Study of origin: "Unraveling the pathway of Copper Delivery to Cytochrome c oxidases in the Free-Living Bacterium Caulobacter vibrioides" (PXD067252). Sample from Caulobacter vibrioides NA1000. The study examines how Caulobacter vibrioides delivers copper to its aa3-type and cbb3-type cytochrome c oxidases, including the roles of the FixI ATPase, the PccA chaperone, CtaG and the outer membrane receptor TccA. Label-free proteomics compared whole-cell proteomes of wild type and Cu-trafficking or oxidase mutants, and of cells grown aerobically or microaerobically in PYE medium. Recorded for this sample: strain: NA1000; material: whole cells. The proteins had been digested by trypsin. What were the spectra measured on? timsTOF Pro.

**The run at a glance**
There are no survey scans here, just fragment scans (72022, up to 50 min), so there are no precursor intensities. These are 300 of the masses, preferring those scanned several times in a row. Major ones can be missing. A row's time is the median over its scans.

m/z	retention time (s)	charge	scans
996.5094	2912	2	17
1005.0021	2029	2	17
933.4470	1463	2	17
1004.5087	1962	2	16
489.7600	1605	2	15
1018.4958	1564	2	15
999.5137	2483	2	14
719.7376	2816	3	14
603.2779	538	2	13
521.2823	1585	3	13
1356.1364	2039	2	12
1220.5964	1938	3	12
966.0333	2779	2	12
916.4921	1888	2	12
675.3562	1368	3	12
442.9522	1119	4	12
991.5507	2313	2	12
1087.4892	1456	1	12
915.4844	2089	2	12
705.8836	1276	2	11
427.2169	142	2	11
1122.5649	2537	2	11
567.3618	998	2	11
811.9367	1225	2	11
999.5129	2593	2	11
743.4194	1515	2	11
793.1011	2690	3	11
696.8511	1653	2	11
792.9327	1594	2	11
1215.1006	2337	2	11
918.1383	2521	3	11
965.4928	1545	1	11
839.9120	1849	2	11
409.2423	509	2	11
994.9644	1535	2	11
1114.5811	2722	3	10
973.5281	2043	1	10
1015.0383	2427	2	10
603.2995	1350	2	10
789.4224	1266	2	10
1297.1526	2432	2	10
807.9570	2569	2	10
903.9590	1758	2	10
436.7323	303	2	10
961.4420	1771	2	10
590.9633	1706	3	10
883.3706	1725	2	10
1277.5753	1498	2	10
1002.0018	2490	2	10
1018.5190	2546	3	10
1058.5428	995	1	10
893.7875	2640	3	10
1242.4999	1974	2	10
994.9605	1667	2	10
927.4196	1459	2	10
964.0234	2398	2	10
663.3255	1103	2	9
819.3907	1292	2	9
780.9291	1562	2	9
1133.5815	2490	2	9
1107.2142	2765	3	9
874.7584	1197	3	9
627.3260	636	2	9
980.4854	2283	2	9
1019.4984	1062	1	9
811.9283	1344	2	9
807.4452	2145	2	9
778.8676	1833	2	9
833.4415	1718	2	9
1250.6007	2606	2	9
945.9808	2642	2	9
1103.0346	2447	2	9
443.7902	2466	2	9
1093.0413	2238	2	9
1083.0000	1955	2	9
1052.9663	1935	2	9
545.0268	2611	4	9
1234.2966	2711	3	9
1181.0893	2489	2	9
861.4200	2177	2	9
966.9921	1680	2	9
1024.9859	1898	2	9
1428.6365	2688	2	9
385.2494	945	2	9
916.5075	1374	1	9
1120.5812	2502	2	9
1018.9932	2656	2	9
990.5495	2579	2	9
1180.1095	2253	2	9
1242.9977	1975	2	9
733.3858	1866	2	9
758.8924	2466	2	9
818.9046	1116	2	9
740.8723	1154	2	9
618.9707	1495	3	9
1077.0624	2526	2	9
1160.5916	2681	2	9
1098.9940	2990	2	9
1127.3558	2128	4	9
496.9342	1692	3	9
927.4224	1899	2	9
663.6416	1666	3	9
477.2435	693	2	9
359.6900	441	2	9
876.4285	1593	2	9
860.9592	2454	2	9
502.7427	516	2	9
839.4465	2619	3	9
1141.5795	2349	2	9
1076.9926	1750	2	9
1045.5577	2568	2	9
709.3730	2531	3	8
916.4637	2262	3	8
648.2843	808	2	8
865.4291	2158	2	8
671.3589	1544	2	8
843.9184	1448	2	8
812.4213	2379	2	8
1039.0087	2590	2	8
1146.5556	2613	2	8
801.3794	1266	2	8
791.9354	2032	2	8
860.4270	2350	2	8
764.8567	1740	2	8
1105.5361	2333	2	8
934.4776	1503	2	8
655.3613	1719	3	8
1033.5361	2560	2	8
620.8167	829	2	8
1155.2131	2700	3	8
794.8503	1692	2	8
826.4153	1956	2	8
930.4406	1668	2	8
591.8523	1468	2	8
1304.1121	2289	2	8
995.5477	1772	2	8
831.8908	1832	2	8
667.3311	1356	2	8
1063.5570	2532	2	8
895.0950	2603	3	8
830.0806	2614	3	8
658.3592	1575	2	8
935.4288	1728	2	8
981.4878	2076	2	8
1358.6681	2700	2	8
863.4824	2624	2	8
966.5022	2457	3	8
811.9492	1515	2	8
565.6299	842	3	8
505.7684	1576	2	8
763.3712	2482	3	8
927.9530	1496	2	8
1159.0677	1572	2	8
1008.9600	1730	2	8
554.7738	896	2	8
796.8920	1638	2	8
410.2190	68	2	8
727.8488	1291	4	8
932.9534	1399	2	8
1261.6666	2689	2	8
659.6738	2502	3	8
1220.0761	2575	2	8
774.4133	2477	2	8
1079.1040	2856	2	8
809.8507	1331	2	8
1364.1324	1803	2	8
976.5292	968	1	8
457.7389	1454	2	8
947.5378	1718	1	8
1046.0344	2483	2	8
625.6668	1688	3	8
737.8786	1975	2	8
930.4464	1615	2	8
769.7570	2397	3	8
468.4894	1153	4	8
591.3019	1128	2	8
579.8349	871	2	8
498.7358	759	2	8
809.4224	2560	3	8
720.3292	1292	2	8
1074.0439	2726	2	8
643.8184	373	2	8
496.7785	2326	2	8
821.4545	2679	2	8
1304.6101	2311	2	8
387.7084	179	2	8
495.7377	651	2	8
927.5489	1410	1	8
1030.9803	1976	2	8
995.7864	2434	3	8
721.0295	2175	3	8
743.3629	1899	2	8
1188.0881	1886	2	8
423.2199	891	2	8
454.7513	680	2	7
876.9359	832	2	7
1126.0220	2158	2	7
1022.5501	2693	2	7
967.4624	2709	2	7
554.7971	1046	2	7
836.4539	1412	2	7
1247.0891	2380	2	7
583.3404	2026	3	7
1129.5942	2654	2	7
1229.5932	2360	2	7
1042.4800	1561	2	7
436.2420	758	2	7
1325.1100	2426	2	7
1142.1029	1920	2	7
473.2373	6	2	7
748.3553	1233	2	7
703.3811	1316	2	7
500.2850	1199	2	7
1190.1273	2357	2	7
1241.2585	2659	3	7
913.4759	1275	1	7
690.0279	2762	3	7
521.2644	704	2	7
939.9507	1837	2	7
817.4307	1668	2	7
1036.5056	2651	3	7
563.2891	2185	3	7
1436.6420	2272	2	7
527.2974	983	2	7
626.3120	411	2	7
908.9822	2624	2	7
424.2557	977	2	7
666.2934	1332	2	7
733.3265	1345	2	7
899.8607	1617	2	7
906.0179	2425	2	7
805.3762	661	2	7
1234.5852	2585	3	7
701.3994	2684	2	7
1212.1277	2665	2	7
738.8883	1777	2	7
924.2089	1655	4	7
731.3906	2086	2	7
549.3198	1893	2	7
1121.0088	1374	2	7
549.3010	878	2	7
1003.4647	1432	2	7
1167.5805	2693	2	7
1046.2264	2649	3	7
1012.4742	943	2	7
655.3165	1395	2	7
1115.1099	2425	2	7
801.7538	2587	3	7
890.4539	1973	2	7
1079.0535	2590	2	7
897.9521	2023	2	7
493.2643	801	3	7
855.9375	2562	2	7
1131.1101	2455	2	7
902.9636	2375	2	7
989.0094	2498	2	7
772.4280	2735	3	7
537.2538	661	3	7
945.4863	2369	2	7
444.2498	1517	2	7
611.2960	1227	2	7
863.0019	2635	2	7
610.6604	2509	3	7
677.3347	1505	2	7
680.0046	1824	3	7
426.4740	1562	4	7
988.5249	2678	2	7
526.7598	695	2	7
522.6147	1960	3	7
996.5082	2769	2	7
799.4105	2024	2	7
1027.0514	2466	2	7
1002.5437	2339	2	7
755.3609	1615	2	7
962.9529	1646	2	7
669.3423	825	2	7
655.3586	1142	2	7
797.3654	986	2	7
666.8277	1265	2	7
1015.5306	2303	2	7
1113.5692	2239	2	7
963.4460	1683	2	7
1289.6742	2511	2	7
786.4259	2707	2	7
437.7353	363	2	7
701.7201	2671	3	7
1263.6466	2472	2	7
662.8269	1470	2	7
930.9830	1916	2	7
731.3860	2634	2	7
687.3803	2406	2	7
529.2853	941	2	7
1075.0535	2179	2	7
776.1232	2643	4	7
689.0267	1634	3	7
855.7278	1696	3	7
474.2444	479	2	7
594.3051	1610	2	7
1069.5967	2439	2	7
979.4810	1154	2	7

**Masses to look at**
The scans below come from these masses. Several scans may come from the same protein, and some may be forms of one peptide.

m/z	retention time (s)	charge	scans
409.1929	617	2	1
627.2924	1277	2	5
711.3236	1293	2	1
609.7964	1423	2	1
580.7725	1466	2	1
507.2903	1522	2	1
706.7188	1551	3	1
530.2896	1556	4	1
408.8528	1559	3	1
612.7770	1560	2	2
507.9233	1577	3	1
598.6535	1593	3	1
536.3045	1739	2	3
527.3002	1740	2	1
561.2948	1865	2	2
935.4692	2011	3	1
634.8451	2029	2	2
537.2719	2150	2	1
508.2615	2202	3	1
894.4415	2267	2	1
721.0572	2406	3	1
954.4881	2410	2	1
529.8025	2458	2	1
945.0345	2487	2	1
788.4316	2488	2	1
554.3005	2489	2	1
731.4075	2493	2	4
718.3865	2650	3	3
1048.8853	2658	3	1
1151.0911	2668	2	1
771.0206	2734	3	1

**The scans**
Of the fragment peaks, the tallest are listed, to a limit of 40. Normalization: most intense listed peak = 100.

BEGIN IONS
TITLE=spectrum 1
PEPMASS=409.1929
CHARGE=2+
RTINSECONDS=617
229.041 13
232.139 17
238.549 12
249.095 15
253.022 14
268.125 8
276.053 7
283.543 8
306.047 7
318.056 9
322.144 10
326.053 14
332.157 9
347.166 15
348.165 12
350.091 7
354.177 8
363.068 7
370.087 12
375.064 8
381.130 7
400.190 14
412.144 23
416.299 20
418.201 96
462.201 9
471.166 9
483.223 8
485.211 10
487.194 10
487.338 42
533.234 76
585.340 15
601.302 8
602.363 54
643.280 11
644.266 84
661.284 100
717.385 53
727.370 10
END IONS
Assignment: GVQDADGR [near certain, 99%]
Assigned peaks:
| m/z | ion |
|---|---|
| 232.14 | y(2) |
| 347.17 | y(3) |
| 418.20 | y(4) |
| 533.23 | y(5) |
| 661.28 | y(6) |
| 400.19 | b(4) |
| 643.28 | b(7) |
| 644.27 | y(6)-NH3 |
| 322.14 | y(6)-H2O 2+ |
| 268.13 | b(3)-NH3 |

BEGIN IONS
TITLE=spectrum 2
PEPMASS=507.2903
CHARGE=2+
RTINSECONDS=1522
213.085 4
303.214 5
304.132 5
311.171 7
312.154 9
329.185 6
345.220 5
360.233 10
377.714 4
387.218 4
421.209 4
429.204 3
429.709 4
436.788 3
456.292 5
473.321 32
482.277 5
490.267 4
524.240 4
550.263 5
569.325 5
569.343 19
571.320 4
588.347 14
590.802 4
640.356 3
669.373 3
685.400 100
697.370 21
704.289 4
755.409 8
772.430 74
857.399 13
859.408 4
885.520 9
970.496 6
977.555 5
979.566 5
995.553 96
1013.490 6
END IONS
Assignment: QLSPDLGKR [near certain, 99%]
Assigned peaks:
| m/z | ion |
|---|---|
| 303.21 | y(2) |
| 360.23 | y(3) |
| 473.32 | y(4) |
| 588.35 | y(5) |
| 685.40 | y(6) |
| 772.43 | y(7) |
| 885.52 | y(8) |
| 329.19 | b(3) |
| 456.29 | y(4)-NH3 |
| 571.32 | y(5)-NH3 |
| 755.41 | y(7)-NH3 |
| 377.71 | y(7)-H2O 2+ |
| 311.17 | b(3)-H2O |
| 312.15 | b(3)-NH3 |
| 524.24 | b(5)-NH3 |
| 213.09 | internal PD |

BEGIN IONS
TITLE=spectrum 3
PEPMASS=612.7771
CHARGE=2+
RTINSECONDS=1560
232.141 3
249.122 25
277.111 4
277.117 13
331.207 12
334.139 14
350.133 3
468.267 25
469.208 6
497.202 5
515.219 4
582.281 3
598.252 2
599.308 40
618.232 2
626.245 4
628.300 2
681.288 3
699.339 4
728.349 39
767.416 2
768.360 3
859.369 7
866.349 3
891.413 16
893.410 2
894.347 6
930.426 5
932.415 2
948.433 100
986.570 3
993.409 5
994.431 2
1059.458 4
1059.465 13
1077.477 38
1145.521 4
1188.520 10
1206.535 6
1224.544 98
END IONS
Assignment: FEGYEMHVGR [near certain, 99%]
Assigned peaks:
| m/z | ion |
|---|---|
| 232.14 | y(2) |
| 331.21 | y(3) |
| 468.27 | y(4) |
| 599.31 | y(5) |
| 728.35 | y(6) |
| 891.41 | y(7) |
| 948.43 | y(8) |
| 1077.48 | y(9) |
| 277.12 | b(2) |
| 334.14 | b(3) |
| 497.20 | b(4) |
| 626.25 | b(5) |
| 894.35 | b(7) |
| 993.41 | b(8) |
| 582.28 | y(5)-NH3 |
| 930.43 | y(8)-H2O |
| 1059.47 | y(9)-H2O |
| 249.12 | a(2) |
| 469.21 | a(4) |
| 598.25 | a(5) |
| 866.35 | a(7) |
| 1224.54 | precursor |
| 350.13 | internal EGY |

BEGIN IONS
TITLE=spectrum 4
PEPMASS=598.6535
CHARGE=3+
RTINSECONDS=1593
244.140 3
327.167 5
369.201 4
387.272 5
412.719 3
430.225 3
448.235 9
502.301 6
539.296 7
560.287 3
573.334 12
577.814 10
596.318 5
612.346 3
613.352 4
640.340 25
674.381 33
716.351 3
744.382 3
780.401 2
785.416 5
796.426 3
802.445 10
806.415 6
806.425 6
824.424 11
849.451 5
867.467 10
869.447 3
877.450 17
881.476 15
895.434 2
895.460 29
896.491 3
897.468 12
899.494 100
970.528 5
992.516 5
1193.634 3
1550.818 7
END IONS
Assignment: SRPPTTPSAPQTADLVR [near certain, 99%]
Assigned peaks:
| m/z | ion |
|---|---|
| 387.27 | y(3) |
| 502.30 | y(4) |
| 573.33 | y(5) |
| 674.38 | y(6) |
| 802.45 | y(7) |
| 899.49 | y(8) |
| 970.53 | y(9) |
| 577.81 | y(11) 2+ |
| 1550.82 | y(15) |
| 244.14 | b(2) |
| 539.30 | b(5) |
| 640.34 | b(6) |
| 369.20 | b(7) 2+ |
| 824.42 | b(8) |
| 412.72 | b(8) 2+ |
| 895.46 | b(9) |
| 448.24 | b(9) 2+ |
| 992.52 | b(10) |
| 785.42 | y(7)-NH3 |
| 881.48 | y(8)-H2O |
| 806.42 | b(8)-H2O |
| 877.45 | b(9)-H2O |
| 612.35 | a(6) |
| 796.43 | a(8) |
| 867.47 | a(9) |
| 327.17 | internal PQT |

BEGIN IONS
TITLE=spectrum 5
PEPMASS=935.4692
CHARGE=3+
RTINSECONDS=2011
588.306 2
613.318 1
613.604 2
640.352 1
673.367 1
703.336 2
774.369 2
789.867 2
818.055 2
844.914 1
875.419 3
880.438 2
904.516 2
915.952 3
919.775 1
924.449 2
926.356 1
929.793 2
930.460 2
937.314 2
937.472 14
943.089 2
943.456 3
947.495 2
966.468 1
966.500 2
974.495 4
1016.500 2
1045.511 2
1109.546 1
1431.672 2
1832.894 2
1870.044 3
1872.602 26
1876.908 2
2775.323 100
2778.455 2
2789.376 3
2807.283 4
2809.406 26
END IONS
Assignment: GFAVRPFKPQNMSNNAAVTADGGEIGR [very likely, 90%]
Assigned peaks:
| m/z | ion |
|---|---|
| 588.31 | y(6) |
| 703.34 | y(7) |
| 774.37 | y(8) |
| 875.42 | y(9) |
| 974.50 | y(10) |
| 1045.51 | y(11) |
| 1431.67 | y(15) |
| 844.91 | b(15) 2+ |
| 880.44 | b(16) 2+ |
| 915.95 | b(17) 2+ |
| 613.32 | b(11)-NH3 2+ |
| 929.79 | precursor-NH3 3+ |

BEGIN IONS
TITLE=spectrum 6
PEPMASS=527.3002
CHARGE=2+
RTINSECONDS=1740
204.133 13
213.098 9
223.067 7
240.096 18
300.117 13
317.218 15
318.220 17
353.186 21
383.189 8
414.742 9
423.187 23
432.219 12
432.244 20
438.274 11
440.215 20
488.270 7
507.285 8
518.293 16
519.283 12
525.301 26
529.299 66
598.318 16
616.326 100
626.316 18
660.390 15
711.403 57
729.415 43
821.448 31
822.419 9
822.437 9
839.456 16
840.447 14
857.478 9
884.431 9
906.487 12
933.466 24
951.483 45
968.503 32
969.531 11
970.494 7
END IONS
Assignment: LT(-18.01)QLSPDLGK [likely, 80%]; something else [long shot, 20%]
Assigned peaks:
| m/z | ion |
|---|---|
| 204.13 | y(2) |
| 317.22 | y(3) |
| 432.24 | y(4) |
| 529.30 | y(5) |
| 616.33 | y(6) |
| 729.42 | y(7) |
| 857.48 | y(8) |
| 438.27 | b(4) |
| 525.30 | b(5) |
| 598.32 | y(6)-H2O |
| 711.40 | y(7)-H2O |
| 839.46 | y(8)-H2O |
| 840.45 | y(8)-NH3 |
| 507.29 | b(5)-H2O |
| 518.29 | precursor-H2O 2+ |
| 300.12 | internal SPD |
| 383.19 | internal PDLG |

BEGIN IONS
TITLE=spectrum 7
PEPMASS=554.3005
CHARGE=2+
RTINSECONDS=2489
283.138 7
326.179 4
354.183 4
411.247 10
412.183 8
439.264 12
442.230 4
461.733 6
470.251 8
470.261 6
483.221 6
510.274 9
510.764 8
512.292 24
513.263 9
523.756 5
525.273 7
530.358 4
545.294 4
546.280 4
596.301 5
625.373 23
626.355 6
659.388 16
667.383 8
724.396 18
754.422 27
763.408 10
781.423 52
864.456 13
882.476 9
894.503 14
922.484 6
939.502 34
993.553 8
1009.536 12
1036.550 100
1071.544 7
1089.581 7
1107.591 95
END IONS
Assignment: APGQEITHVR [near certain, 99%]
Assigned peaks:
| m/z | ion |
|---|---|
| 411.25 | y(3) |
| 512.29 | y(4) |
| 625.37 | y(5) |
| 754.42 | y(6) |
| 882.48 | y(7) |
| 939.50 | y(8) |
| 470.25 | y(8) 2+ |
| 1036.55 | y(9) |
| 354.18 | b(4) |
| 483.22 | b(5) |
| 596.30 | b(6) |
| 864.46 | y(7)-H2O |
| 922.48 | y(8)-NH3 |
| 461.73 | y(8)-NH3 2+ |
| 510.27 | y(9)-NH3 2+ |
| 326.18 | a(4) |
| 545.29 | precursor-H2O 2+ |
| 1107.59 | precursor |
| 283.14 | internal PGQ |
| 412.18 | internal PGQE |

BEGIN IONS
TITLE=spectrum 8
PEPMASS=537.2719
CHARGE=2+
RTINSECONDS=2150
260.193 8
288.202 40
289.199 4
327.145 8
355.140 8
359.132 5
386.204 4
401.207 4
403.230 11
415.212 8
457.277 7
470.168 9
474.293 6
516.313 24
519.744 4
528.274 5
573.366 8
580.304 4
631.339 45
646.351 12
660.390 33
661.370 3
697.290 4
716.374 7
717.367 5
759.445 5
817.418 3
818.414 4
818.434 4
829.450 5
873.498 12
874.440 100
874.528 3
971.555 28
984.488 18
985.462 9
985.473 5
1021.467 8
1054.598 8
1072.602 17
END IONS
Assignment: AQGWDIDLR [near certain, 99%]
Assigned peaks:
| m/z | ion |
|---|---|
| 288.20 | y(2) |
| 403.23 | y(3) |
| 516.31 | y(4) |
| 631.34 | y(5) |
| 817.42 | y(6) |
| 874.44 | y(7) |
| 386.20 | y(3)-NH3 |
| 984.49 | y(8)-H2O |
| 985.47 | y(8)-NH3 |
| 359.13 | internal GWD |

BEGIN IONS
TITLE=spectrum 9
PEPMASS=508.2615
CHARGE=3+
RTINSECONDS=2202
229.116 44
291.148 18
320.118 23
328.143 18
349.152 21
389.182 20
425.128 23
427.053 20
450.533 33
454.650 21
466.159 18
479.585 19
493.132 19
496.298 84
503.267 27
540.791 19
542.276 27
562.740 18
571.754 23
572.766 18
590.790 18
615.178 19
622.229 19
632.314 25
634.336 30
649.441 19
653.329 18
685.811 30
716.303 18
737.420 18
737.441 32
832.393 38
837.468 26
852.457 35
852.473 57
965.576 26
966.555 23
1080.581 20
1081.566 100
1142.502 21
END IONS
Assignment: AQGWDIDLQAHLR [very likely, 90%]
Assigned peaks:
| m/z | ion |
|---|---|
| 496.30 | y(4) |
| 737.44 | y(6) |
| 852.47 | y(7) |
| 1080.58 | y(9) |
| 540.79 | y(9) 2+ |
| 653.33 | y(11)-H2O 2+ |

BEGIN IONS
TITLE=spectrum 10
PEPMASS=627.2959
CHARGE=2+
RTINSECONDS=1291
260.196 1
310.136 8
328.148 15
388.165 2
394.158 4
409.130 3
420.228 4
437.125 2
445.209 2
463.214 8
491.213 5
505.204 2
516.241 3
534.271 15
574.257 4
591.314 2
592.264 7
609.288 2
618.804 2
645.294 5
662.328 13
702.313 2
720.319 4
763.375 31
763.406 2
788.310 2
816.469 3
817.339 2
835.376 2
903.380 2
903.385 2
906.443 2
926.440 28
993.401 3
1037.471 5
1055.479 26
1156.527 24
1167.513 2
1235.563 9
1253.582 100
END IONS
Assignment: PTEYTQNC(+57.02)IK [near certain, 99%]
Assigned peaks:
| m/z | ion |
|---|---|
| 260.20 | y(2) |
| 420.23 | y(3) |
| 534.27 | y(4) |
| 662.33 | y(5) |
| 763.38 | y(6) |
| 926.44 | y(7) |
| 1055.48 | y(8) |
| 1156.53 | y(9) |
| 328.15 | b(3) |
| 491.21 | b(4) |
| 592.26 | b(5) |
| 720.32 | b(6) |
| 1037.47 | y(8)-H2O |
| 310.14 | b(3)-H2O |
| 702.31 | b(6)-H2O |
| 817.34 | b(7)-NH3 |
| 1253.58 | precursor |
| 388.17 | internal NC(+57.02)I |
| 394.16 | internal TEY |

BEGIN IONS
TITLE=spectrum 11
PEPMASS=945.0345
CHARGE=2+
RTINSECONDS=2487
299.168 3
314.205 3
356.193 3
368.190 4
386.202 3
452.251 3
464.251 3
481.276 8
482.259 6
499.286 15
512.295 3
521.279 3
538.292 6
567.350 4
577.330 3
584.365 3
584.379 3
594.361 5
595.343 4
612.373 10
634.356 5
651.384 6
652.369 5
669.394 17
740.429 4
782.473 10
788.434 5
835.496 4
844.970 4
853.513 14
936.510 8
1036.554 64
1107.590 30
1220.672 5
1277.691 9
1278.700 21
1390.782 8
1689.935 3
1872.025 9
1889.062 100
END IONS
Assignment: SLINALGLAPGQEITHVR [very likely, 90%]
Assigned peaks:
| m/z | ion |
|---|---|
| 512.30 | y(4) |
| 1036.55 | y(9) |
| 1107.59 | y(10) |
| 1220.67 | y(11) |
| 1277.69 | y(12) |
| 1390.78 | y(13) |
| 788.43 | y(15) 2+ |
| 844.97 | y(16) 2+ |
| 314.21 | b(3) |
| 499.29 | b(5) |
| 612.37 | b(6) |
| 669.39 | b(7) |
| 782.47 | b(8) |
| 853.51 | b(9) |
| 481.28 | b(5)-H2O |
| 482.26 | b(5)-NH3 |
| 594.36 | b(6)-H2O |
| 595.34 | b(6)-NH3 |
| 651.38 | b(7)-H2O |
| 652.37 | b(7)-NH3 |
| 835.50 | b(9)-H2O |
| 584.38 | a(6) |
| 936.51 | precursor-NH3 2+ |
| 1889.06 | precursor |
| 356.19 | internal NALG |

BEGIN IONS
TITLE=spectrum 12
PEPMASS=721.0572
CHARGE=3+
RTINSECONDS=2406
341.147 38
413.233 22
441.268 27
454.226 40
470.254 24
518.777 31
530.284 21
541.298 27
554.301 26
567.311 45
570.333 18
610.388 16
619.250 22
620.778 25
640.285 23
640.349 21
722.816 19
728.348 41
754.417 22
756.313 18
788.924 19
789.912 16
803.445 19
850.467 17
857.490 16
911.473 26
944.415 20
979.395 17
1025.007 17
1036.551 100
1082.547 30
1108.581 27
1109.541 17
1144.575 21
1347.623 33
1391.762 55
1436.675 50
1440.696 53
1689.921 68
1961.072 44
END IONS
Against scan 7, this peptide measures about 1053.56 Da heavier. Shared peaks include scan 7's y(6), y(8) 2+ and y(9).
Assignment: AEASLIN(+0.98)ALGLAPGQEITHVR [toss-up, 55%]; something else [toss-up, 45%]
Assigned peaks:
| m/z | ion |
|---|---|
| 754.42 | y(6) |
| 470.25 | y(8) 2+ |
| 1036.55 | y(9) |
| 518.78 | y(9) 2+ |
| 554.30 | y(10) 2+ |
| 788.92 | y(15) 2+ |
| 1689.92 | y(16) |
| 1961.07 | y(19) |
| 341.15 | b(4)-H2O |
| 454.23 | b(5)-H2O |
| 567.31 | b(6)-H2O |
| 1108.58 | b(12)-NH3 |

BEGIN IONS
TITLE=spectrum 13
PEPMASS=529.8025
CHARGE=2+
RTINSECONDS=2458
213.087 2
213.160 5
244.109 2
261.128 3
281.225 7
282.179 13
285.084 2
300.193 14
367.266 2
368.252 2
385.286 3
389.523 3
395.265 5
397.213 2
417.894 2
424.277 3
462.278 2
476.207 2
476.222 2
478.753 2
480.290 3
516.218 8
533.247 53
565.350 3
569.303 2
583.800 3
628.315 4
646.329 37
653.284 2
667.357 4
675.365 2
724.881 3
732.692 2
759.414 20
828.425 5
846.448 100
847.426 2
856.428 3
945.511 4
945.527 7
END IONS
Assignment: LVSLLGWDR [near certain, 99%]
Assigned peaks:
| m/z | ion |
|---|---|
| 476.22 | y(3) |
| 533.25 | y(4) |
| 646.33 | y(5) |
| 759.41 | y(6) |
| 846.45 | y(7) |
| 945.51 | y(8) |
| 213.16 | b(2) |
| 300.19 | b(3) |
| 516.22 | y(4)-NH3 |
| 628.32 | y(5)-H2O |
| 828.43 | y(7)-H2O |
| 282.18 | b(3)-H2O |
| 395.27 | b(4)-H2O |
| 244.11 | internal GW |

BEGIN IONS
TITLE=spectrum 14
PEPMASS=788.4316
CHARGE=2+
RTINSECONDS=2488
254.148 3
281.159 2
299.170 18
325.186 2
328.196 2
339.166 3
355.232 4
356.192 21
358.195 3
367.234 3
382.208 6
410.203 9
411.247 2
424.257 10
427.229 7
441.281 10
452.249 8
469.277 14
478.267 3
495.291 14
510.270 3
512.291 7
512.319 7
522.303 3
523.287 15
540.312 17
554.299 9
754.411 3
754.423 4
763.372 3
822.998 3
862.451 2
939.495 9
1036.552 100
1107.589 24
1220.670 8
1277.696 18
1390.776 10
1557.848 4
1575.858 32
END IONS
Compared with scan 11, the neutral mass is about 313.21 Da lighter. The peaks in common include scan 11's y(4), y(9), y(10), y(11), y(12) and y(13). Shifted by that mass: scan 11's b(6) to 299.17 (b(3) here), b(7) to 356.19 (b(4) here), b(8) to 469.28 (b(5) here), b(9) to 540.31 (b(6) here).
Assignment: NALGLAPGQEITHVR [near certain, 99%]
Assigned peaks:
| m/z | ion |
|---|---|
| 411.25 | y(3) |
| 512.29 | y(4) |
| 754.42 | y(6) |
| 939.50 | y(8) |
| 1036.55 | y(9) |
| 1107.59 | y(10) |
| 554.30 | y(10) 2+ |
| 1220.67 | y(11) |
| 1277.70 | y(12) |
| 1390.78 | y(13) |
| 299.17 | b(3) |
| 356.19 | b(4) |
| 469.28 | b(5) |
| 540.31 | b(6) |
| 510.27 | y(9)-NH3 2+ |
| 281.16 | b(3)-H2O |
| 339.17 | b(4)-NH3 |
| 452.25 | b(5)-NH3 |
| 522.30 | b(6)-H2O |
| 523.29 | b(6)-NH3 |
| 328.20 | a(4) |
| 441.28 | a(5) |
| 512.32 | a(6) |
| 1575.86 | precursor |
| 355.23 | internal ALGL |

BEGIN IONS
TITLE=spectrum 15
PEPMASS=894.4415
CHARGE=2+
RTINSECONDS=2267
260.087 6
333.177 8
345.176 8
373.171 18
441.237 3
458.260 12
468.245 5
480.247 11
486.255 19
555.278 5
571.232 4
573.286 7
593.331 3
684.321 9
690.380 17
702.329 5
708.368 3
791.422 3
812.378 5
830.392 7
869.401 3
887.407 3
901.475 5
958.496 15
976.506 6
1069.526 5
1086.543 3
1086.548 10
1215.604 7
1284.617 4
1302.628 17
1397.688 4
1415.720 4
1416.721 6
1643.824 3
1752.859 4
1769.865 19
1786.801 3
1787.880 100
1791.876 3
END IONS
Assignment: none found

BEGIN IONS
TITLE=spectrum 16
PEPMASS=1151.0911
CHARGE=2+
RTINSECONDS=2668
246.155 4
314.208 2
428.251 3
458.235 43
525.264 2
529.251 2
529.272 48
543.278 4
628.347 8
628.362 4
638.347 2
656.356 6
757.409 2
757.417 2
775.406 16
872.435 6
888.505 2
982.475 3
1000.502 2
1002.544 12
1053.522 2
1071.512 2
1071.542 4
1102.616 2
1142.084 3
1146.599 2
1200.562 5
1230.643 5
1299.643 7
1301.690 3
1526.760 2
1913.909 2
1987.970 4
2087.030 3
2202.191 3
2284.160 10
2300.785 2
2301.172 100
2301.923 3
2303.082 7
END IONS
Assignment: TLVNDLTDQAEVGGLFVAPDAR [near certain, 99%]
Assigned peaks:
| m/z | ion |
|---|---|
| 246.16 | y(2) |
| 458.24 | y(4) |
| 529.27 | y(5) |
| 628.35 | y(6) |
| 775.41 | y(7) |
| 888.51 | y(8) |
| 1002.54 | y(10) |
| 1230.64 | y(12) |
| 1301.69 | y(13) |
| 1987.97 | y(19) |
| 2087.03 | y(20) |
| 314.21 | b(3) |
| 428.25 | b(4) |
| 543.28 | b(5) |
| 656.36 | b(6) |
| 757.41 | b(7) |
| 872.44 | b(8) |
| 1000.50 | b(9) |
| 1071.54 | b(10) |
| 1200.56 | b(11) |
| 1299.64 | b(12) |
| 1526.76 | b(15) |
| 525.26 | b(5)-H2O |
| 638.35 | b(6)-H2O |
| 982.48 | b(9)-H2O |
| 1053.52 | b(10)-H2O |
| 628.36 | a(6) |
| 1142.08 | precursor-H2O 2+ |
| 2301.17 | precursor |

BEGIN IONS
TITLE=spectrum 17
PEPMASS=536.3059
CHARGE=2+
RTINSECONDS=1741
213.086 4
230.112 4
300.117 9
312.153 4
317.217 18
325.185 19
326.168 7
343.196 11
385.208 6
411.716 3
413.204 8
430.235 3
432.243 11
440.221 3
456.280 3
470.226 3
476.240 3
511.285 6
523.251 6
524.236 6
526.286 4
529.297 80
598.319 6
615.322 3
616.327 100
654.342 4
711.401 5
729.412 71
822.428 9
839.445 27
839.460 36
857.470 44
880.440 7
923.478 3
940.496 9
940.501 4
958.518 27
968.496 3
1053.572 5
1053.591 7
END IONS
Assignment: LTQLSPDLGK [near certain, 99%]
Assigned peaks:
| m/z | ion |
|---|---|
| 317.22 | y(3) |
| 432.24 | y(4) |
| 529.30 | y(5) |
| 616.33 | y(6) |
| 729.41 | y(7) |
| 857.47 | y(8) |
| 958.52 | y(9) |
| 343.20 | b(3) |
| 456.28 | b(4) |
| 511.29 | y(5)-H2O |
| 598.32 | y(6)-H2O |
| 711.40 | y(7)-H2O |
| 839.46 | y(8)-H2O |
| 940.50 | y(9)-H2O |
| 325.19 | b(3)-H2O |
| 326.17 | b(3)-NH3 |
| 526.29 | b(5)-NH3 |
| 213.09 | internal PD |
| 230.11 | internal TQ |
| 300.12 | internal SPD |
| 413.20 | internal LSPD |

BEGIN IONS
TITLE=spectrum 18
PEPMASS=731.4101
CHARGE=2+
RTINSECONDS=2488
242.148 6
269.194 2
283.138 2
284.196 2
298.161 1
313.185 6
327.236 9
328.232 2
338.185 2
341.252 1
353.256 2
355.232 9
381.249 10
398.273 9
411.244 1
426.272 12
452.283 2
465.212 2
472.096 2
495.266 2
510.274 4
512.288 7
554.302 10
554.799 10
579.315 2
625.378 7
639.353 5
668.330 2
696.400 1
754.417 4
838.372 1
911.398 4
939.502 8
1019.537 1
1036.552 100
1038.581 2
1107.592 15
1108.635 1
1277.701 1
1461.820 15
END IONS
Against scan 14, the neutral mass is about 114.04 Da lighter. Recurring here: scan 14's y(3), y(4), y(6), y(8), y(9), y(10), y(10) 2+ and y(12). Moved by the same mass: scan 14's b(4) to 242.15 (b(3) here), b(5) to 355.23 (b(4) here), b(6) to 426.27 (b(5) here).
Assignment: ALGLAPGQEITHVR [near certain, 99%]
Assigned peaks:
| m/z | ion |
|---|---|
| 411.24 | y(3) |
| 512.29 | y(4) |
| 625.38 | y(5) |
| 754.42 | y(6) |
| 939.50 | y(8) |
| 1036.55 | y(9) |
| 1107.59 | y(10) |
| 554.30 | y(10) 2+ |
| 1277.70 | y(12) |
| 639.35 | y(12) 2+ |
| 242.15 | b(3) |
| 355.23 | b(4) |
| 426.27 | b(5) |
| 495.27 | y(4)-NH3 |
| 1019.54 | y(9)-NH3 |
| 510.27 | y(9)-NH3 2+ |
| 327.24 | a(4) |
| 398.27 | a(5) |
| 1461.82 | precursor |
| 283.14 | internal PGQ |
| 284.20 | internal LGL |
| 338.19 | internal THV |
| 554.80 | y(10) 2+ 13C |

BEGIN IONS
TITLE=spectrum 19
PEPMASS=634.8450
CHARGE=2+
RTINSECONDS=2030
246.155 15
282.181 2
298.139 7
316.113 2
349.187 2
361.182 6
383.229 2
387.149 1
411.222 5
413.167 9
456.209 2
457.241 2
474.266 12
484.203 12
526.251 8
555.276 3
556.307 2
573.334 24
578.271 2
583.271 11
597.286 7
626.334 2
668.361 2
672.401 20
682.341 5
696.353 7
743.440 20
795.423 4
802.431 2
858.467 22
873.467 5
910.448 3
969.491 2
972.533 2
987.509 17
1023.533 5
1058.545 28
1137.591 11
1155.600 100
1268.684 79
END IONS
Assignment: LPAEDAVVLDAR [near certain, 99%]
Assigned peaks:
| m/z | ion |
|---|---|
| 246.16 | y(2) |
| 361.18 | y(3) |
| 474.27 | y(4) |
| 573.33 | y(5) |
| 672.40 | y(6) |
| 743.44 | y(7) |
| 858.47 | y(8) |
| 987.51 | y(9) |
| 1058.55 | y(10) |
| 1155.60 | y(11) |
| 282.18 | b(3) |
| 411.22 | b(4) |
| 526.25 | b(5) |
| 597.29 | b(6) |
| 696.35 | b(7) |
| 795.42 | b(8) |
| 1023.53 | b(10) |
| 457.24 | y(4)-NH3 |
| 556.31 | y(5)-NH3 |
| 969.49 | y(9)-H2O |
| 1137.59 | y(11)-H2O |
| 383.23 | a(4) |
| 668.36 | a(7) |
| 626.33 | precursor-NH3 2+ |
| 1268.68 | precursor |
| 298.14 | internal PAE |
| 316.11 | internal AED |
| 387.15 | internal AEDA |
| 413.17 | internal PAED |
| 484.20 | internal PAEDA |
| 583.27 | internal PAEDAV |

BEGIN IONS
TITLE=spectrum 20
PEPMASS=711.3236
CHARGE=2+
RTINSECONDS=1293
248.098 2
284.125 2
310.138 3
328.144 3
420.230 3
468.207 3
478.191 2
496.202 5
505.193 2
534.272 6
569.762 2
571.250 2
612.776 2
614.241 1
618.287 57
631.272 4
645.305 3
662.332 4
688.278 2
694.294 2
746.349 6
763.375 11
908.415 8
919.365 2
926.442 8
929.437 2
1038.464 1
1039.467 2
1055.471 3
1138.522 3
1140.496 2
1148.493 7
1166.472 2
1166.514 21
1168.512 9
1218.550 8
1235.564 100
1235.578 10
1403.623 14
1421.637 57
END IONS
Relative to scan 10, the neutral mass is about 168.06 Da heavier. Recurring here: that scan's y(3), y(4), y(5), y(6), y(7) and y(8). Shifted by that mass: that scan's b(3) to 496.20 (b(5) here).
Assignment: GEPT(-18.01)EYTQNC(+57.02)IK [very likely, 85%]; something else [long shot, 15%]
Assigned peaks:
| m/z | ion |
|---|---|
| 420.23 | y(3) |
| 534.27 | y(4) |
| 662.33 | y(5) |
| 763.38 | y(6) |
| 926.44 | y(7) |
| 1055.47 | y(8) |
| 1138.52 | y(9) |
| 569.76 | y(9) 2+ |
| 1235.58 | y(10) |
| 618.29 | y(10) 2+ |
| 284.13 | b(3) |
| 496.20 | b(5) |
| 645.31 | y(5)-NH3 |
| 746.35 | y(6)-NH3 |
| 908.42 | y(7)-H2O |
| 1038.46 | y(8)-NH3 |
| 1218.55 | y(10)-NH3 |
| 478.19 | b(5)-H2O |
| 468.21 | a(5) |
| 1421.64 | precursor |
| 310.14 | internal EPT(-18.01) |

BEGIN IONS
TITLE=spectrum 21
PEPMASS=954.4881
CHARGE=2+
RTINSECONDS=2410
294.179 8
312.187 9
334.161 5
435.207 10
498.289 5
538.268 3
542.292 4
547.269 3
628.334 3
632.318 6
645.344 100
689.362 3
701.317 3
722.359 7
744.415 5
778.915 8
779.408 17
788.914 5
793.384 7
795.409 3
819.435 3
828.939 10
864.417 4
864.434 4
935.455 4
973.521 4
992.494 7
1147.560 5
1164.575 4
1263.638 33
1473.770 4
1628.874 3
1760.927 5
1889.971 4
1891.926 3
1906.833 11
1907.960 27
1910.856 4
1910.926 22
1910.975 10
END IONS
Assignment: DKPYAFAAAGTAVPLTVSE [near certain, 99%]
Assigned peaks:
| m/z | ion |
|---|---|
| 334.16 | y(3) |
| 435.21 | y(4) |
| 645.34 | y(6) |
| 744.42 | y(7) |
| 973.52 | y(10) |
| 722.36 | b(6) |
| 793.38 | b(7) |
| 864.42 | b(8) |
| 935.46 | b(9) |
| 992.49 | b(10) |
| 547.27 | b(11) 2+ |
| 1164.58 | b(12) |
| 1263.64 | b(13) |
| 632.32 | b(13) 2+ |
| 1473.77 | b(15) |
| 1760.93 | b(18) |
| 538.27 | b(11)-H2O 2+ |
| 1147.56 | b(12)-NH3 |
| 778.92 | b(16)-H2O 2+ |
| 779.41 | b(16)-NH3 2+ |
| 828.94 | b(17)-NH3 2+ |
| 498.29 | internal PLTVS |

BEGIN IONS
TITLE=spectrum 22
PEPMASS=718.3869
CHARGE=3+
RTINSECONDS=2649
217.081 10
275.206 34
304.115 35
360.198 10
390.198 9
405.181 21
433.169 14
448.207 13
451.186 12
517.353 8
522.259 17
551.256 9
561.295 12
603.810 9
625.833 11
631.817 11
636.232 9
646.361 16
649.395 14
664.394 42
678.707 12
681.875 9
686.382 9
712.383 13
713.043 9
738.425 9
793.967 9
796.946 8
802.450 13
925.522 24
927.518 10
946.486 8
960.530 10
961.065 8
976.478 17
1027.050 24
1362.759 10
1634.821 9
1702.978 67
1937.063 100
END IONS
Assignment: TDSFVQILKDNDLFELKK [near certain, 99%]
Assigned peaks:
| m/z | ion |
|---|---|
| 275.21 | y(2) |
| 664.39 | y(5) |
| 561.30 | y(9) 2+ |
| 1362.76 | y(11) |
| 681.88 | y(11) 2+ |
| 738.43 | y(12) 2+ |
| 802.45 | y(13) 2+ |
| 1702.98 | y(14) |
| 925.52 | y(15) 2+ |
| 1937.06 | y(16) |
| 646.36 | y(16) 3+ |
| 217.08 | b(2) |
| 304.12 | b(3) |
| 451.19 | b(4) |
| 960.53 | y(16)-NH3 2+ |
| 433.17 | b(4)-H2O |
| 712.38 | precursor-H2O 3+ |
| 390.20 | internal LFE |

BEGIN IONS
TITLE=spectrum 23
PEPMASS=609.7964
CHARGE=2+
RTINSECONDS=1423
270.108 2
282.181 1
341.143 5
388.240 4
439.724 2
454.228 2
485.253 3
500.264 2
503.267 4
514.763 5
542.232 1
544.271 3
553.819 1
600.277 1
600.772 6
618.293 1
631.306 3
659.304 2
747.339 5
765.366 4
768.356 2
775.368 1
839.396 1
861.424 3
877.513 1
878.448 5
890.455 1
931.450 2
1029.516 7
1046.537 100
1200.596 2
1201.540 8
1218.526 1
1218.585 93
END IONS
Assignment: GDPALFDDGRR [near certain, 99%]
Assigned peaks:
| m/z | ion |
|---|---|
| 388.24 | y(3) |
| 503.27 | y(4) |
| 618.29 | y(5) |
| 765.37 | y(6) |
| 878.45 | y(7) |
| 439.72 | y(7) 2+ |
| 1046.54 | y(9) |
| 270.11 | b(3) |
| 341.14 | b(4) |
| 454.23 | b(5) |
| 485.25 | y(4)-H2O |
| 600.28 | y(5)-H2O |
| 861.42 | y(7)-NH3 |
| 1029.52 | y(9)-NH3 |
| 514.76 | y(9)-H2O 2+ |
| 1218.59 | precursor |
| 282.18 | internal PAL |
| 544.27 | internal PALFD |
| 659.30 | internal PALFDD |

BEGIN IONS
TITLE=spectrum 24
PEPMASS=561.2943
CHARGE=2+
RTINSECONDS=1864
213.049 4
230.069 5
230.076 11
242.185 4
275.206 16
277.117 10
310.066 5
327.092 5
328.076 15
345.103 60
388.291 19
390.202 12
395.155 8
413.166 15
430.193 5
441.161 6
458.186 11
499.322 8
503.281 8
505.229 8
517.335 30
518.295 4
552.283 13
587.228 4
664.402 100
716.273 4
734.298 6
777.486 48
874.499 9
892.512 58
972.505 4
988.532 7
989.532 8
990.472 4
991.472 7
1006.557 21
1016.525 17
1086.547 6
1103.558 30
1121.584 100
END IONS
Assignment: DNDLFELKK [near certain, 99%]
Assigned peaks:
| m/z | ion |
|---|---|
| 275.21 | y(2) |
| 388.29 | y(3) |
| 517.34 | y(4) |
| 664.40 | y(5) |
| 777.49 | y(6) |
| 892.51 | y(7) |
| 1006.56 | y(8) |
| 230.08 | b(2) |
| 345.10 | b(3) |
| 458.19 | b(4) |
| 734.30 | b(6) |
| 499.32 | y(4)-H2O |
| 874.50 | y(7)-H2O |
| 989.53 | y(8)-NH3 |
| 213.05 | b(2)-NH3 |
| 327.09 | b(3)-H2O |
| 328.08 | b(3)-NH3 |
| 441.16 | b(4)-NH3 |
| 430.19 | a(4) |
| 1121.58 | precursor |
| 242.19 | internal LK |
| 277.12 | internal FE |
| 390.20 | internal LFE |
| 505.23 | internal DLFE |
| 518.30 | internal FELK |

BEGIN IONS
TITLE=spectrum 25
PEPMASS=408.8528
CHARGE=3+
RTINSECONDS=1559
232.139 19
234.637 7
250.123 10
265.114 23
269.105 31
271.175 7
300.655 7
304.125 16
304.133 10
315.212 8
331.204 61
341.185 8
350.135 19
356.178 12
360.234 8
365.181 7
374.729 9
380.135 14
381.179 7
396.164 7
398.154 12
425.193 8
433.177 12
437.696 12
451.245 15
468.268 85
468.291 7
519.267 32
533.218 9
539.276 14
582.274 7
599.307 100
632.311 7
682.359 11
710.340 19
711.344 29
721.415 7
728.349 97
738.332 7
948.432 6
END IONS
The same neutral mass as scan 3, in a different charge state and at about the same time. The peaks in common include that scan's y(2), y(3), y(4), y(5), y(6) and y(8).
Assignment: FEGYEMHVGR [near certain, 99%]
Assigned peaks:
| m/z | ion |
|---|---|
| 232.14 | y(2) |
| 331.20 | y(3) |
| 468.27 | y(4) |
| 234.64 | y(4) 2+ |
| 599.31 | y(5) |
| 728.35 | y(6) |
| 948.43 | y(8) |
| 451.25 | y(4)-NH3 |
| 582.27 | y(5)-NH3 |
| 710.34 | y(6)-H2O |
| 437.70 | y(7)-NH3 2+ |
| 269.11 | internal MH |
| 350.14 | internal EGY |
| 425.19 | internal MHVG |

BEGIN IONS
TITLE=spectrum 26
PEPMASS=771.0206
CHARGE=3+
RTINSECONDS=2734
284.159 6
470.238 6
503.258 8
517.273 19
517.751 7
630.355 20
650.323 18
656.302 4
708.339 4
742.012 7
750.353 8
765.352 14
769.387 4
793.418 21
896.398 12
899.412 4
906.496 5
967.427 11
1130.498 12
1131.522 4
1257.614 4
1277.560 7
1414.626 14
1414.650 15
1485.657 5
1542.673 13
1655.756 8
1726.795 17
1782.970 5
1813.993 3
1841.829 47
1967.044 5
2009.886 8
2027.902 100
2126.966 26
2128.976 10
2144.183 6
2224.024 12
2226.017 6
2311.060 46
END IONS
Assignment: SPVWDALGAHFYAMDFAAADR [near certain, 99%]
Assigned peaks:
| m/z | ion |
|---|---|
| 503.26 | y(5) |
| 650.32 | y(6) |
| 765.35 | y(7) |
| 896.40 | y(8) |
| 967.43 | y(9) |
| 1130.50 | y(10) |
| 1277.56 | y(11) |
| 1414.63 | y(12) |
| 1485.66 | y(13) |
| 1542.67 | y(14) |
| 1655.76 | y(15) |
| 1726.80 | y(16) |
| 1841.83 | y(17) |
| 2027.90 | y(18) |
| 2126.97 | y(19) |
| 2224.02 | y(20) |
| 742.01 | y(20) 3+ |
| 284.16 | b(3) |
| 470.24 | b(4) |
| 656.30 | b(6) |
| 769.39 | b(7) |
| 517.75 | b(10) 2+ |
| 708.34 | b(13) 2+ |
| 2009.89 | y(18)-H2O |
| 2311.06 | precursor |

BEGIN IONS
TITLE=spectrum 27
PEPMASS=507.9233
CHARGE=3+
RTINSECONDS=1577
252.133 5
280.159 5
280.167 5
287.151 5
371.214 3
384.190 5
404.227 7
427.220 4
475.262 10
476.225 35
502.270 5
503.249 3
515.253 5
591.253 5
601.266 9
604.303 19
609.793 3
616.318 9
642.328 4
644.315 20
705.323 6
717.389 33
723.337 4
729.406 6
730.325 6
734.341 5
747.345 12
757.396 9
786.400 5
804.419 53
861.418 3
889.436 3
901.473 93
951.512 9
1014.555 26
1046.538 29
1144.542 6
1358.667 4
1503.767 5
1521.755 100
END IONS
Against scan 23, this peptide measures about 303.17 Da heavier. Recurring here: scan 23's y(9). Moved by the same mass: scan 23's b(4) to 644.32 (b(6) here), b(5) to 757.40 (b(7) here).
Assignment: FRGDPALFDDGRR [very likely, 90%]
Assigned peaks:
| m/z | ion |
|---|---|
| 252.13 | y(4) 2+ |
| 1046.54 | y(9) |
| 609.79 | y(11) 2+ |
| 476.23 | b(4) |
| 644.32 | b(6) |
| 757.40 | b(7) |
| 371.21 | y(3)-NH3 |
| 601.27 | y(5)-NH3 |
| 747.35 | y(6)-H2O |
| 861.42 | y(7)-NH3 |
| 515.25 | y(9)-NH3 2+ |
| 1144.54 | y(10)-NH3 |
| 287.15 | b(2)-NH3 |
| 616.32 | a(6) |
| 729.41 | a(7) |
| 1521.76 | precursor |
Probably mixed in: LPSLEAQTR (2+, m/z 507.78): y(3) 404.23, y(4) 475.26, y(5) 604.30, y(6) 717.39, y(7) 804.42, y(8) 901.47

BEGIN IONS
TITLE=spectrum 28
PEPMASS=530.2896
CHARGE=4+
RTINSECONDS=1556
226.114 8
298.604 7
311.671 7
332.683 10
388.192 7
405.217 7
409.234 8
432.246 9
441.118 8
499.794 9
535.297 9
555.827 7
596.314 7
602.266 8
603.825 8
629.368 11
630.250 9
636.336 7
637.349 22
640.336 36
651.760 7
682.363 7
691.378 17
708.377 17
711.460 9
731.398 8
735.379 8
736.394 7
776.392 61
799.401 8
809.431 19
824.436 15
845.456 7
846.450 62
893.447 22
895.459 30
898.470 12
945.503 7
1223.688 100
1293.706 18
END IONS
Against scan 4, the neutral mass is about 324.19 Da heavier. Shared peaks include that scan's b(6), b(8) and b(9). Shifted by that mass: that scan's y(3) to 711.46 (y(6) here), y(8) to 1223.69 (y(11) here).
Assignment: SRPPTTPSAPQTADLVRPAR [very likely, 90%]
Assigned peaks:
| m/z | ion |
|---|---|
| 711.46 | y(6) |
| 499.79 | y(9) 2+ |
| 1223.69 | y(11) |
| 432.25 | y(12) 3+ |
| 691.38 | y(13) 2+ |
| 640.34 | b(6) |
| 824.44 | b(8) |
| 895.46 | b(9) |
| 603.83 | y(11)-NH3 2+ |
| 682.36 | y(13)-H2O 2+ |
| 731.40 | y(14)-NH3 2+ |
| 311.67 | b(6)-H2O 2+ |

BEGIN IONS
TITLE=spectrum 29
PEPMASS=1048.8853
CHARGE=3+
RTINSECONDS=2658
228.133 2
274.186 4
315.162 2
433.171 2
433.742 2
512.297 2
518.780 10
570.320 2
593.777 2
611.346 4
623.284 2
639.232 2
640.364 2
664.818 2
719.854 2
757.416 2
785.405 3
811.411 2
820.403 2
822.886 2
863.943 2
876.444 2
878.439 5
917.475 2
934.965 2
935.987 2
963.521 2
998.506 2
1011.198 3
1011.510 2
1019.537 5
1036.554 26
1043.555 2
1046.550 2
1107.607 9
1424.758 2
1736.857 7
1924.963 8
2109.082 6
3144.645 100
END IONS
Relative to scan 11, this peptide measures about 1255.58 Da heavier. Recurring here: scan 11's y(4), y(9) and y(10). Moved by the same mass: that scan's b(7) to 1924.96 (b(21) here), b(9) to 2109.08 (b(23) here).
Assignment: GGLSAGDDGVRAEASLINALGLAPGQEITHVR [very likely, 90%]
Assigned peaks:
| m/z | ion |
|---|---|
| 274.19 | y(2) |
| 512.30 | y(4) |
| 1036.55 | y(9) |
| 518.78 | y(9) 2+ |
| 1107.61 | y(10) |
| 228.13 | b(3) |
| 315.16 | b(4) |
| 785.41 | b(17) 2+ |
| 1924.96 | b(21) |
| 1019.54 | b(22) 2+ |
| 2109.08 | b(23) |
| 719.85 | b(16)-H2O 2+ |
| 1736.86 | b(19)-H2O |
| 1046.55 | b(23)-NH3 2+ |
| 3144.65 | precursor |

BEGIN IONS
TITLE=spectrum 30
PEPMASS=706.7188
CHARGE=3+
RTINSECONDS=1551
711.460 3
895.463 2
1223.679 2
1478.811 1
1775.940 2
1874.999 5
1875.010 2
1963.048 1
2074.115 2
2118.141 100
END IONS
The same neutral mass as scan 28, in a different charge state and at about the same time. Shared peaks include that scan's b(9), y(6) and y(11).
Assignment: SRPPTTPSAPQTADLVRPAR [very likely, 90%]
Assigned peaks:
| m/z | ion |
|---|---|
| 711.46 | y(6) |
| 1223.68 | y(11) |
| 1478.81 | y(14) |
| 1875.01 | y(18) |
| 895.46 | b(9) |
| 1775.94 | b(17) |
| 2118.14 | precursor |

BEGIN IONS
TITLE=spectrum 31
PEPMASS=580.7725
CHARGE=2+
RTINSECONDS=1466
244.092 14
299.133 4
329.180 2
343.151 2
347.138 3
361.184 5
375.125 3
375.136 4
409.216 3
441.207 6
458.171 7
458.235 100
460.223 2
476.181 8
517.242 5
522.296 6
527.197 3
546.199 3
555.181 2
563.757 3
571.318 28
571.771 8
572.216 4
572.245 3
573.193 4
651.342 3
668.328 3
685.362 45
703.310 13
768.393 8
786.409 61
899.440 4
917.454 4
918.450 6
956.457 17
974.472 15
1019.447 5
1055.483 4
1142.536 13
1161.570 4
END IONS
Assignment: DAGMTNLPADR [near certain, 99%]
Assigned peaks:
| m/z | ion |
|---|---|
| 361.18 | y(3) |
| 458.24 | y(4) |
| 571.32 | y(5) |
| 685.36 | y(6) |
| 786.41 | y(7) |
| 917.45 | y(8) |
| 974.47 | y(9) |
| 244.09 | b(3) |
| 375.14 | b(4) |
| 476.18 | b(5) |
| 703.31 | b(7) |
| 441.21 | y(4)-NH3 |
| 768.39 | y(7)-H2O |
| 899.44 | y(8)-H2O |
| 956.46 | y(9)-H2O |
| 458.17 | b(5)-H2O |
| 572.22 | b(6)-H2O |
| 573.19 | b(6)-NH3 |
| 347.14 | a(4) |
| 571.77 | precursor-H2O 2+ |
| 329.18 | internal TNL |
| 460.22 | internal MTNL |

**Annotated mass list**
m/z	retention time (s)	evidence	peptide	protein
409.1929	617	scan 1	GVQDADGR	Arginine N-succinyltransferase, beta chain (A0A0H3C7E0)
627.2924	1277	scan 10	PTEYTQNC(+57.02)IK	SapC surface layer protein (A0A0H3C4Q7)
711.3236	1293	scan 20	GEPT(-18.01)EYTQNC(+57.02)IK	SapC surface layer protein (A0A0H3C4Q7)
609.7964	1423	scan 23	GDPALFDDGRR	cobQ
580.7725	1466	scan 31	DAGMTNLPADR	Arginine N-succinyltransferase, beta chain (A0A0H3C7E0)
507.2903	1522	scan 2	QLSPDLGKR	Arginine N-succinyltransferase, beta chain (A0A0H3C7E0)
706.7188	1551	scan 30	SRPPTTPSAPQTADLVRPAR	Arginine N-succinyltransferase, beta chain (A0A0H3C7E0)
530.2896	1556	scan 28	SRPPTTPSAPQTADLVRPAR	Arginine N-succinyltransferase, beta chain (A0A0H3C7E0)
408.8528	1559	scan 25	FEGYEMHVGR	cobQ
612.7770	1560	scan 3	FEGYEMHVGR	cobQ
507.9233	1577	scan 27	FRGDPALFDDGRR	cobQ
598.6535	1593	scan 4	SRPPTTPSAPQTADLVR	Arginine N-succinyltransferase, beta chain (A0A0H3C7E0)
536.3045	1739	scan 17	LTQLSPDLGK	Arginine N-succinyltransferase, beta chain (A0A0H3C7E0)
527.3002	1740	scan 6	LT(-18.01)QLSPDLGK (uncertain)	Arginine N-succinyltransferase, beta chain (A0A0H3C7E0), if the peptide is right
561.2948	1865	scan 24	DNDLFELKK	SapC surface layer protein (A0A0H3C4Q7)
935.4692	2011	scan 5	GFAVRPFKPQNMSNNAAVTADGGEIGR	cobQ
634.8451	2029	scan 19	LPAEDAVVLDAR	cobQ
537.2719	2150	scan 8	AQGWDIDLR	cobQ
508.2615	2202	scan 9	AQGWDIDLQAHLR	a variant or close relative of cobQ
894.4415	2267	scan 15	unlabelled	-
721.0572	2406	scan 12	AEASLIN(+0.98)ALGLAPGQEITHVR (uncertain)	Arginine N-succinyltransferase, beta chain (A0A0H3C7E0), if the peptide is right
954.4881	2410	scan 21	DKPYAFAAAGTAVPLTVSE	SapC surface layer protein (A0A0H3C4Q7)
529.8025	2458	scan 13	LVSLLGWDR	SapC surface layer protein (A0A0H3C4Q7)
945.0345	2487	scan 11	SLINALGLAPGQEITHVR	Arginine N-succinyltransferase, beta chain (A0A0H3C7E0)
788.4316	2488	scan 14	NALGLAPGQEITHVR	Arginine N-succinyltransferase, beta chain (A0A0H3C7E0)
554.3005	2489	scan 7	APGQEITHVR	Arginine N-succinyltransferase, beta chain (A0A0H3C7E0)
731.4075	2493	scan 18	ALGLAPGQEITHVR	Arginine N-succinyltransferase, beta chain (A0A0H3C7E0)
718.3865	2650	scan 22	TDSFVQILKDNDLFELKK	SapC surface layer protein (A0A0H3C4Q7)
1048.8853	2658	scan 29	GGLSAGDDGVRAEASLINALGLAPGQEITHVR	Arginine N-succinyltransferase, beta chain (A0A0H3C7E0)
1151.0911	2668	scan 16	TLVNDLTDQAEVGGLFVAPDAR	Arginine N-succinyltransferase, beta chain (A0A0H3C7E0)
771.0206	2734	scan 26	SPVWDALGAHFYAMDFAAADR	Arginine N-succinyltransferase, beta chain (A0A0H3C7E0)

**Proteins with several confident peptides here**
- Scans 1, 2, 4, 7, 11, 14, 16, 17, 18, 26, 28, 29, 30 and 31: 13 peptides of Arginine N-succinyltransferase, beta chain (CCNA_00617, A0A0H3C7E0). These scans cover residues 2-21, 36-46, 106-116, 123-144, 177-205 and 315-346 of its 347 residues. Scans 6 and 12 may belong here too.
- Scans 3, 5, 8, 9, 19, 23, 25 and 27: 7 peptides of Cobyric acid synthase (cobQ, A0A0H3C8A6) or of its close relatives.
- Scans 10, 13, 20, 21, 22 and 24: 6 peptides of SapC surface layer protein (CCNA_00215, A0A0H3C4Q7). These scans cover residues 37-55, 144-155, 167-184 and 238-246 of its 262 residues.